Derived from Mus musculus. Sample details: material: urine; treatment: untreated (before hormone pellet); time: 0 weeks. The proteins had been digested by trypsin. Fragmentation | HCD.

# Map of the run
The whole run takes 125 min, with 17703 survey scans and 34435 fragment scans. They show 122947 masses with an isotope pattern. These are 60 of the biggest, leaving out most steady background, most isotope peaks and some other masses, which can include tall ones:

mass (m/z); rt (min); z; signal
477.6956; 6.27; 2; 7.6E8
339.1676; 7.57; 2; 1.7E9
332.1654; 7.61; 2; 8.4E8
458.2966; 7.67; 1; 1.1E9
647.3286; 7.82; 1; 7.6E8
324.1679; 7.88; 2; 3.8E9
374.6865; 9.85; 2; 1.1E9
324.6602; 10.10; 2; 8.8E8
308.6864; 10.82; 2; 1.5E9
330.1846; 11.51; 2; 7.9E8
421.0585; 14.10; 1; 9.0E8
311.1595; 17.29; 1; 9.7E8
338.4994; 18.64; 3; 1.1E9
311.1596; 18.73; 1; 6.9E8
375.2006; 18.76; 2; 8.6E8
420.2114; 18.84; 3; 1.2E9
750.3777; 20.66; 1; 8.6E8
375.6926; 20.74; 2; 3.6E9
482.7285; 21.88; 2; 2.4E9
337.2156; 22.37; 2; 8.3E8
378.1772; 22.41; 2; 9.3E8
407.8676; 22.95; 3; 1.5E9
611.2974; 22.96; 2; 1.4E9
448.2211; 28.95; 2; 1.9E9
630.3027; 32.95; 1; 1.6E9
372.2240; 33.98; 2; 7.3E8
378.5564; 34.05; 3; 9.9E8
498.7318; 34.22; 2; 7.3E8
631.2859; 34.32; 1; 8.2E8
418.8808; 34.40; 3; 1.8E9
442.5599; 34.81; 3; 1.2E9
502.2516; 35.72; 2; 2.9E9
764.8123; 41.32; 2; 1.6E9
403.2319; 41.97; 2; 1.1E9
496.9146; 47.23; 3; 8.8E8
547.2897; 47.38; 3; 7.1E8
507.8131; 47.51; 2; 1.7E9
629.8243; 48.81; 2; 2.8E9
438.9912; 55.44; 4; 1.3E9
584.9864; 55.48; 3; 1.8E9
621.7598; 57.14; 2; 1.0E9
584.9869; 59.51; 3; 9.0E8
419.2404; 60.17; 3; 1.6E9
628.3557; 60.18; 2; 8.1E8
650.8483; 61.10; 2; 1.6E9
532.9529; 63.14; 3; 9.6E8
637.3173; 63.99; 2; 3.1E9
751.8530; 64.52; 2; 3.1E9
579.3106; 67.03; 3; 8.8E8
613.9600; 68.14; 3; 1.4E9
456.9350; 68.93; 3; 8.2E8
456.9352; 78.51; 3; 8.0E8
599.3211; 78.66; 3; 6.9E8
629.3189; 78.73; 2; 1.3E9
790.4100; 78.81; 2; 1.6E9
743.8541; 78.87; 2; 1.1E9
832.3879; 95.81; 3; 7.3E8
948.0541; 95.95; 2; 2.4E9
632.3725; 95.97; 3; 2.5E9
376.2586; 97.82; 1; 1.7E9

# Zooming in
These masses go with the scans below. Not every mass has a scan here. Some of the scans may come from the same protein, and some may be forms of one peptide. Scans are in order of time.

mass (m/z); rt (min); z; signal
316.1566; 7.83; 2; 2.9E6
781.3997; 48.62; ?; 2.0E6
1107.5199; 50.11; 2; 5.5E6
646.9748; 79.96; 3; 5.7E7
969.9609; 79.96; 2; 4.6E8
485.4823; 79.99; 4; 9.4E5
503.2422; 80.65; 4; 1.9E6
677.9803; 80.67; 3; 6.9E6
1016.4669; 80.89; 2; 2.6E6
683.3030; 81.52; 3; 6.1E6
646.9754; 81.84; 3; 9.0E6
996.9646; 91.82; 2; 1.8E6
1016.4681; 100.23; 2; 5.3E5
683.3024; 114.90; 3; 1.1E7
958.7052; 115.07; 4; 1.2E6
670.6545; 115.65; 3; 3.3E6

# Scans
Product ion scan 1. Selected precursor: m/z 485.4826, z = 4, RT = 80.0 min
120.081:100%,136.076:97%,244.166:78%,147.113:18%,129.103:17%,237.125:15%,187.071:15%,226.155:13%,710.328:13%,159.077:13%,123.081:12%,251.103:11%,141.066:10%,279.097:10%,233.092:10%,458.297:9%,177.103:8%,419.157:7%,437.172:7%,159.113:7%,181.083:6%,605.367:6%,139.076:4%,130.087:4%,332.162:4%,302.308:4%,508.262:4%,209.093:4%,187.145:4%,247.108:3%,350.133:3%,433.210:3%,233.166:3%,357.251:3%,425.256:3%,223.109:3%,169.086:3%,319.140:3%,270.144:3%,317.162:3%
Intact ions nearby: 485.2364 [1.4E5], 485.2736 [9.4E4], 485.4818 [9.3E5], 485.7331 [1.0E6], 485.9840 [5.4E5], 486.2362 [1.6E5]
Top candidate: GEYSVTYDGFNTFTIPK [confident]
Source protein: Major urinary protein 11 (Mup11, P04938) (or a close relative)
Assignments:
120.081,imm F
129.103,y1-H2O
130.087,y1-NH3
136.076,imm Y
147.113,y1
159.077,a2
187.071,b2
223.109,internal YS-CO
226.155,y2-H2O
233.092,internal YS-H2O
244.166,y2
251.103,internal YS
279.097,internal YD
319.140,internal GFN
350.133,b3
357.251,y3
419.157,b4-H2O
437.172,b4
458.297,y4
605.367,y5

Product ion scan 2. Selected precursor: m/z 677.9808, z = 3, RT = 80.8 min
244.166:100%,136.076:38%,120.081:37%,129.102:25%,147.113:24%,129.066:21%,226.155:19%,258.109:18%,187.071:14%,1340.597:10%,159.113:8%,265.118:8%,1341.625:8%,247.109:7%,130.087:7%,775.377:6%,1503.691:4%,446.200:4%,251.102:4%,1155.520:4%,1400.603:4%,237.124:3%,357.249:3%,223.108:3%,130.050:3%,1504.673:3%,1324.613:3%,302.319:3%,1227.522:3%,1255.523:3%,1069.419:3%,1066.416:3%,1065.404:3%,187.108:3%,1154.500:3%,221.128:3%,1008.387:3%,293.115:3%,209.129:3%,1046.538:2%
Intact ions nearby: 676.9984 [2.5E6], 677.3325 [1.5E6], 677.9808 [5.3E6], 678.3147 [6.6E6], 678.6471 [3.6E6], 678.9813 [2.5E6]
Top candidate: AGEYSVTYDGFNTFTIPK + a sodium ion in place of a proton (+21.982 Da) (site open) [possible]
Source protein: Major urinary protein 11 (Mup11, P04938) (or a close relative), if the peptide is right
Assignments:
120.081,imm F
129.066,b2
129.102,y1-H2O
130.087,y1-NH3
136.076,imm Y
147.113,y1
159.113,internal SV-CO
187.071,internal GE
187.108,internal SV
223.108,internal YS-CO
226.155,y2-H2O
237.124,internal TY-CO
244.166,y2
247.109,internal TY-H2O
251.102,internal YS
258.109,b3
265.118,internal TY
293.115,internal EY
357.249,y3
1008.387,b9
1065.404,b10
1066.416,b10 M+1
1324.613,y11

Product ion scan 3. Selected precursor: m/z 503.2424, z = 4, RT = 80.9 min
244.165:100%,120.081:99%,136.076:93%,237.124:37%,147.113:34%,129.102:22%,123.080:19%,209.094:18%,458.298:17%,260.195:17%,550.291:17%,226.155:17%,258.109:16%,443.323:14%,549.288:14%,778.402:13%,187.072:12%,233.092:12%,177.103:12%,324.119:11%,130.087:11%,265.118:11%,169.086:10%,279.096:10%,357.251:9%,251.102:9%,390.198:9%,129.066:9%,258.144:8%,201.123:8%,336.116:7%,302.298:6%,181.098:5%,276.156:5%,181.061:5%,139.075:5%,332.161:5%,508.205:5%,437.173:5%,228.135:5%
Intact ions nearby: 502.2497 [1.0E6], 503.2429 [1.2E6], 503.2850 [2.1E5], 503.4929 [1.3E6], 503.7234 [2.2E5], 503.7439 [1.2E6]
Relative to scan 1, the neutral mass is about 71.04 Da heavier. Recurring here: scan 1's y1, y2, y3 and y4. Moved by the same mass: scan 1's b2 to 258.109 (b3 here), b4 to 508.205 (b5 here).
Top candidate: AGEYSVTYDGFNTFTIPK [probable]
Source protein: Major urinary protein 11 (Mup11, P04938) (or a close relative)
Assignments:
120.081,imm F
129.066,b2
129.102,y1-H2O
130.087,y1-NH3
136.076,imm Y
147.113,y1
187.072,internal GE
201.123,internal VT
226.155,y2-H2O
233.092,internal YS-H2O
237.124,internal TY-CO
244.165,y2
251.102,internal YS
258.109,b3
265.118,internal TY
279.096,internal YD
357.251,y3
458.298,y4
508.205,b5

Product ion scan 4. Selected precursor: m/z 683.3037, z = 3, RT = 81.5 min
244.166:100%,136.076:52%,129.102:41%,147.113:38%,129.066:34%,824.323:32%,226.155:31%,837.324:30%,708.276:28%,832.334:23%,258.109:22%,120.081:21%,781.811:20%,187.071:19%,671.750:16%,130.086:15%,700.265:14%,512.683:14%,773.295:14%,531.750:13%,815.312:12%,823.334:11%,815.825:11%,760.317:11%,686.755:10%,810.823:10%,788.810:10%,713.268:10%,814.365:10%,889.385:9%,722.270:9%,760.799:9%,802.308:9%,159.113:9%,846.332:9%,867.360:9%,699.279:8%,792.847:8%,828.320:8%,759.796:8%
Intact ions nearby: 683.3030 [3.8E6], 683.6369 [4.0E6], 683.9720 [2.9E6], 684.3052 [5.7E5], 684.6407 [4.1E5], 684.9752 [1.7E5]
Top candidate: AGEYSVTYDGFNTFTIPK, carrying a calcium ion in place of two protons (+37.947 Da) at an undetermined site [possible]
Source protein: Major urinary protein 11 (Mup11, P04938) (or a close relative), if the peptide is right
Assignments:
120.081,imm F
129.066,b2
129.102,y1-H2O
130.086,y1-NH3
136.076,imm Y
147.113,y1
226.155,y2-H2O
244.166,y2
258.109,b3
814.365,y14++

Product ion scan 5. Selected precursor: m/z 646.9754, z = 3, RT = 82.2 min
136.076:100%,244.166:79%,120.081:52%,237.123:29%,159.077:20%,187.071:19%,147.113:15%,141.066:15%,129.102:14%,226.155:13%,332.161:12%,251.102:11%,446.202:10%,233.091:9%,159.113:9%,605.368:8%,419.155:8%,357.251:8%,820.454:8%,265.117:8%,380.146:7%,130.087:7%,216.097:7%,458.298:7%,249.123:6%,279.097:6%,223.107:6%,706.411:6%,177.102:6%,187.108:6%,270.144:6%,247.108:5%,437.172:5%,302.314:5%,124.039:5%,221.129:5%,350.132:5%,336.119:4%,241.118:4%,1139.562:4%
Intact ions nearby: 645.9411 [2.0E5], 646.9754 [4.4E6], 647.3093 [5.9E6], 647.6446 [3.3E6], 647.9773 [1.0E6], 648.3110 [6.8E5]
The same neutral mass as scan 1, at another charge, but 2 min later. The peaks in common include scan 1's b2, b3, b4, y1, y2, y3, y4 and y5.
Top candidate: GEYSVTYDGFNTFTIPK [confident]
Source protein: Major urinary protein 11 (Mup11, P04938) (or a close relative)
Assignments:
120.081,imm F
129.102,y1-H2O
130.087,y1-NH3
136.076,imm Y
147.113,y1
159.077,a2
159.113,internal SV-CO
187.071,b2
187.108,internal SV
216.097,internal NT
221.129,internal TF-CO
223.107,internal YS-CO
226.155,y2-H2O
233.091,internal YS-H2O
237.123,internal TY-CO
244.166,y2
247.108,internal TY-H2O
249.123,internal TF
251.102,internal YS
265.117,internal TY
279.097,internal YD
336.119,internal YDG
350.132,b3
357.251,y3
380.146,internal EYS
419.155,b4-H2O
437.172,b4
458.298,y4
605.368,y5
706.411,y6
820.454,y7
1139.562,y10

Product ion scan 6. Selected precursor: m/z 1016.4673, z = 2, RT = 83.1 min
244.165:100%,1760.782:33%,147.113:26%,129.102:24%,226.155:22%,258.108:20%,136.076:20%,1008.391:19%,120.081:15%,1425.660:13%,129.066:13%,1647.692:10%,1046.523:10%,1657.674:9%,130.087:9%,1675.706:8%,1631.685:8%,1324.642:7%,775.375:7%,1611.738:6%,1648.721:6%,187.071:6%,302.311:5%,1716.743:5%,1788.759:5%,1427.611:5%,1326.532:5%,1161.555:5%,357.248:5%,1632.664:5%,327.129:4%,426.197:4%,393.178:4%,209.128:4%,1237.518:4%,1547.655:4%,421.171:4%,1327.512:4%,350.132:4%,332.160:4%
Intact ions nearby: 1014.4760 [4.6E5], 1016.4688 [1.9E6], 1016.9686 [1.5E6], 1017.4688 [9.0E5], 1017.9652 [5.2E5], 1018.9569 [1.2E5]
Relative to scan 3, the neutral mass is about 21.98 Da heavier. Shared peaks include that scan's b2, b3, y1, y2 and y3.
Top candidate: AGEYSVTYDGFNTFTIPK + a sodium ion in place of a proton (+21.982 Da) (site open) [probable]
Source protein: Major urinary protein 11 (Mup11, P04938) (or a close relative)
Assignments:
120.081,imm F
129.066,b2
129.102,y1-H2O
130.087,y1-NH3
136.076,imm Y
147.113,y1
187.071,internal GE
226.155,y2-H2O
244.165,y2
258.108,b3
350.132,internal GEY
357.248,y3
393.178,a4
421.171,b4
1008.391,b9
1161.555,y10
1326.532,b12
1425.660,y12
1647.692,a15
1657.674,b15-H2O
1675.706,b15
1760.782,a16
1788.759,b16

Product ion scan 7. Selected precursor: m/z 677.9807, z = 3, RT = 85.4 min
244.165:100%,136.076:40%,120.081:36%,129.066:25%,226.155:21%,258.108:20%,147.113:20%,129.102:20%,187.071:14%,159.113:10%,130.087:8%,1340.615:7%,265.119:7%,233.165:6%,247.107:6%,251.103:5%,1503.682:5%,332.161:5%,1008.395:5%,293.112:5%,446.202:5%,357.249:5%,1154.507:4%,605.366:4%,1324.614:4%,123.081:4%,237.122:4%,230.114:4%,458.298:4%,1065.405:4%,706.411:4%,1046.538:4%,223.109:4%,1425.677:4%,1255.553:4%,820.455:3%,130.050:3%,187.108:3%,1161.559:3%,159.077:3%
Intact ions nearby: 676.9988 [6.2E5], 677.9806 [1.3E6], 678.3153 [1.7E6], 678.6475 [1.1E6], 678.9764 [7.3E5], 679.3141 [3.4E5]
Same neutral mass as scan 6, in a different charge state, but 2 min later. The peaks in common include scan 6's b2, b3, b9, y1, y2, y3, y10 and y12.
Top candidate: AGEYSVTYDGFNTFTIPK + a sodium ion in place of a proton (+21.982 Da) (site open) [probable]
Source protein: Major urinary protein 11 (Mup11, P04938) (or a close relative)
Assignments:
120.081,imm F
129.066,b2
129.102,y1-H2O
130.087,y1-NH3
136.076,imm Y
147.113,y1
159.077,internal GE-CO
159.113,internal SV-CO
187.071,internal GE
187.108,internal SV
223.109,internal YS-CO
226.155,y2-H2O
230.114,a3
237.122,internal TY-CO
244.165,y2
247.107,internal TY-H2O
251.103,internal YS
258.108,b3
265.119,internal TY
293.112,internal EY
357.249,y3
458.298,y4
605.366,y5
706.411,y6
820.455,y7
1008.395,b9
1065.405,b10
1161.559,y10
1324.614,y11
1425.677,y12

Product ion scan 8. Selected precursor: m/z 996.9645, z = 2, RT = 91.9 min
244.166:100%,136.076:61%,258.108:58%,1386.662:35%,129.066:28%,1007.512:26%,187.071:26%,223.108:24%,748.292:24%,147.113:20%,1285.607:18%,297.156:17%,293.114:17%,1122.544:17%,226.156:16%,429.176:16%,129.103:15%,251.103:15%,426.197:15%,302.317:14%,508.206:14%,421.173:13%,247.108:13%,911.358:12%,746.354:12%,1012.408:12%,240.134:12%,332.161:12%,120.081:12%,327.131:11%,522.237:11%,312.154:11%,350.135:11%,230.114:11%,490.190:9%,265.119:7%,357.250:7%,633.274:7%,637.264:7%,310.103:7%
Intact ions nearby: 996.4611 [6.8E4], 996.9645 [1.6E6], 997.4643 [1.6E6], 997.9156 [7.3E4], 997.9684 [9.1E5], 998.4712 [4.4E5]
Relative to scan 3, the neutral mass is about 17.03 Da lighter. The peaks in common include that scan's b2, b3, b5, y1, y2 and y3.
Top candidate: AGEYSVTYDGFN[Ammonia-loss]TFTIPK [likely]
Source protein: Major urinary protein 11 (Mup11, P04938) (or a close relative), if the peptide is right
Assignments:
120.081,imm F
129.066,b2
129.103,y1-H2O
136.076,imm Y
147.113,y1
187.071,internal GE
223.108,internal YS-CO
226.156,y2-H2O
230.114,a3
244.166,y2
247.108,internal TY-H2O
251.103,internal YS
258.108,b3
265.119,internal TY
293.114,internal EY
350.135,internal GEY
357.250,y3
421.173,b4
490.190,b5-H2O
508.206,b5
1007.512,y9
1122.544,y10
1285.607,y11
1386.662,y12

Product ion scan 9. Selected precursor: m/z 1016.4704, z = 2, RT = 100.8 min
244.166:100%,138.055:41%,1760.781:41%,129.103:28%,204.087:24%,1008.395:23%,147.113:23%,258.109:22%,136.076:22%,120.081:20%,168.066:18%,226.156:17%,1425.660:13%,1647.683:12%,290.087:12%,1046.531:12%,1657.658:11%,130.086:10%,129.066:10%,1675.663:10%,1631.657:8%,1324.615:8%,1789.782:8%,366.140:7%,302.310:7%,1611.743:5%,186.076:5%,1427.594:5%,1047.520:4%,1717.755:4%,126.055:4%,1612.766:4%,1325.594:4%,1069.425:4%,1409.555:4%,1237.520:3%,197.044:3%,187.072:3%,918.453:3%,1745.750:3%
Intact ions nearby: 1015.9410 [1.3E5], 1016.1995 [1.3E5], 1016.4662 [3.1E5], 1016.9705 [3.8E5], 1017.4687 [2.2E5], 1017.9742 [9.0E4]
Same neutral mass as scan 7, at another charge, but 15 min later. The peaks in common include scan 7's b2, b3, b9, y1, y2, y11 and y12.
Top candidate: AGEYSVTYDGFNTFTIPK with a sodium ion in place of a proton (+21.982 Da) (unlocalised) [probable]
Source protein: Major urinary protein 11 (Mup11, P04938) (or a close relative)
Assignments:
120.081,imm F
129.066,b2
129.103,y1-H2O
130.086,y1-NH3
136.076,imm Y
147.113,y1
187.072,internal GE
226.156,y2-H2O
244.166,y2
258.109,b3
1008.395,b9
1324.615,y11
1409.555,b13-H2O
1425.660,y12
1427.594,b13
1611.743,y14
1647.683,a15
1657.658,b15-H2O
1675.663,b15

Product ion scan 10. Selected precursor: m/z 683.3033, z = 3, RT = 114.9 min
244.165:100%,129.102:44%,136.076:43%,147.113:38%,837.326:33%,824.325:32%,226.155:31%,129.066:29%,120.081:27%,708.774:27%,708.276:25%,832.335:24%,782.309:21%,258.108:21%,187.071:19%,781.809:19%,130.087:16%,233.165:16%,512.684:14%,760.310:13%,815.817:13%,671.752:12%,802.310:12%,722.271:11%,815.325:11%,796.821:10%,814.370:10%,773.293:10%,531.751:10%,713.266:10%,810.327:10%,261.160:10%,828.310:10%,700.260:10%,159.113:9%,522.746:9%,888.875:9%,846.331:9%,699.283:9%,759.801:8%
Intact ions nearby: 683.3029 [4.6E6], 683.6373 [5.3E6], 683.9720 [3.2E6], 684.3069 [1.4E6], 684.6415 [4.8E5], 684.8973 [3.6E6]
Top candidate: AGEYSVTYDGFNTFTIPK with a calcium ion in place of two protons (+37.947 Da) (unlocalised) [possible]
Source protein: Major urinary protein 11 (Mup11, P04938) (or a close relative), if the peptide is right
Assignments:
120.081,imm F
129.066,b2
129.102,y1-H2O
130.087,y1-NH3
136.076,imm Y
147.113,y1
226.155,y2-H2O
244.165,y2
258.108,b3
814.370,y14++

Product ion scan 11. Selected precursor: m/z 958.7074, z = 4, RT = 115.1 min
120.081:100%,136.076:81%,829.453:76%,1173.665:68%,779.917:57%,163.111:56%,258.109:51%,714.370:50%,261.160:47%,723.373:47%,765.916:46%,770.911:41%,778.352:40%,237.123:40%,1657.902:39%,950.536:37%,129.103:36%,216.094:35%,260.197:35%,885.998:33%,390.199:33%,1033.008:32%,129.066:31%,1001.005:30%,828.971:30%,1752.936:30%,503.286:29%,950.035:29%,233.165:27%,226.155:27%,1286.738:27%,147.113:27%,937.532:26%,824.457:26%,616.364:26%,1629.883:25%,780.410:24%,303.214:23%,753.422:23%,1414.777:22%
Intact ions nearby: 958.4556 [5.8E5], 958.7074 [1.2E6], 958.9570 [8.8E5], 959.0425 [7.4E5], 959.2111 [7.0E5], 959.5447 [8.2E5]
Top candidate: AGEYSVTYDGFNTFTIPKTDYDNFLM[Oxidation]AHLINEK at M+1 [likely]; else AGEYSVTYDGFNTFTIP[Oxidation]KTDYDNFLMAHLINEK at M+1 [unlikely]
Positional isomers that this scan does not fully resolve.
Source protein: Major urinary protein 11 (Mup11, P04938) (or a close relative)
Assignments (top candidate):
120.081,imm F
129.066,b2
129.103,y1-H2O
136.076,imm Y
147.113,y1
258.109,b3
390.199,y3
503.286,y4
616.364,y5
753.422,y6
824.457,y7
1001.005,y17-CH4SO++
1033.008,y17++

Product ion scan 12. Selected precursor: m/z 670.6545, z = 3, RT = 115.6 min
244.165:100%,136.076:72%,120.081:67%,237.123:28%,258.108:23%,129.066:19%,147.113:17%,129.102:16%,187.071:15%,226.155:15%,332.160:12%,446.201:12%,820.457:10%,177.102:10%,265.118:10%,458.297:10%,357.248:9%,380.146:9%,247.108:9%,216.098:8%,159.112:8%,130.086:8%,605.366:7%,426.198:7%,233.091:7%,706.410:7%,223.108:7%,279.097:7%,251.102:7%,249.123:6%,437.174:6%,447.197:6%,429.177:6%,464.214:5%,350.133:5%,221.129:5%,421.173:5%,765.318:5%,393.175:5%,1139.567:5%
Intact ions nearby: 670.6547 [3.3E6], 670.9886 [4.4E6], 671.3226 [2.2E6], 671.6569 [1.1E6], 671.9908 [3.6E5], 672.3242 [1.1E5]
The same neutral mass as scan 3, in a different charge state, but 35 min later. Recurring here: that scan's b2, b3, y1, y2, y3 and y4.
Top candidate: AGEYSVTYDGFNTFTIPK [confident]
Source protein: Major urinary protein 11 (Mup11, P04938) (or a close relative)
Assignments:
120.081,imm F
129.066,b2
129.102,y1-H2O
130.086,y1-NH3
136.076,imm Y
147.113,y1
187.071,internal GE
216.098,internal NT
221.129,internal TF-CO
223.108,internal YS-CO
226.155,y2-H2O
233.091,internal YS-H2O
237.123,internal TY-CO
244.165,y2
247.108,internal TY-H2O
249.123,internal TF
251.102,internal YS
258.108,b3
265.118,internal TY
279.097,internal YD
350.133,internal GEY
357.248,y3
380.146,internal EYS
393.175,a4
421.173,b4
458.297,y4
464.214,internal NTFT
605.366,y5
706.410,y6
820.457,y7
1139.567,y10

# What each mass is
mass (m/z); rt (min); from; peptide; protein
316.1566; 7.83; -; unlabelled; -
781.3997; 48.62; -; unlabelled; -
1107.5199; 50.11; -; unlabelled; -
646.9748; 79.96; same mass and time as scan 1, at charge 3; GEYSVTYDGFNTFTIPK; Mup11 (or a close relative)
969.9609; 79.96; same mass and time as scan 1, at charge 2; GEYSVTYDGFNTFTIPK; Mup11 (or a close relative)
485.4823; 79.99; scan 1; GEYSVTYDGFNTFTIPK; Mup11 (or a close relative)
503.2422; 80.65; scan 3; AGEYSVTYDGFNTFTIPK; Mup11 (or a close relative)
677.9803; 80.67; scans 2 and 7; AGEYSVTYDGFNTFTIPK + a sodium ion in place of a proton (+21.982 Da) (site open); Mup11 (or a close relative)
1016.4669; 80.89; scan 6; AGEYSVTYDGFNTFTIPK, carrying a sodium ion in place of a proton (+21.982 Da) at an undetermined site; Mup11 (or a close relative)
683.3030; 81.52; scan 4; AGEYSVTYDGFNTFTIPK plus a calcium ion in place of two protons (+37.947 Da), site not determined (only a guess); Mup11 (or a close relative), if the peptide is right
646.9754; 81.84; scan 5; GEYSVTYDGFNTFTIPK; Mup11 (or a close relative)
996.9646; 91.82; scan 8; AGEYSVTYDGFN[Ammonia-loss]TFTIPK (uncertain); Mup11 (or a close relative), if the peptide is right
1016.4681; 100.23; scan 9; AGEYSVTYDGFNTFTIPK with a sodium ion in place of a proton (+21.982 Da) (unlocalised); Mup11 (or a close relative)
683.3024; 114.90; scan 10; AGEYSVTYDGFNTFTIPK, carrying a calcium ion in place of two protons (+37.947 Da) at an undetermined site (only a guess); Mup11 (or a close relative), if the peptide is right
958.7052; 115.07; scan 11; AGEYSVTYDGFNTFTIPKTDYDNFLM[Oxidation]AHLINEK at M+1 (site uncertain); Mup11 (or a close relative)
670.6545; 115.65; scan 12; AGEYSVTYDGFNTFTIPK; Mup11 (or a close relative)

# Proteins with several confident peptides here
- Scans 1, 3, 5, 6, 7, 9, 11 and 12: 3 peptides of Major urinary protein 11 (Mup11, P04938). These scans cover residues 96-128 of its 181 residues. Each could also come from a close relative. Scans 2, 4, 8 and 10 may belong here too.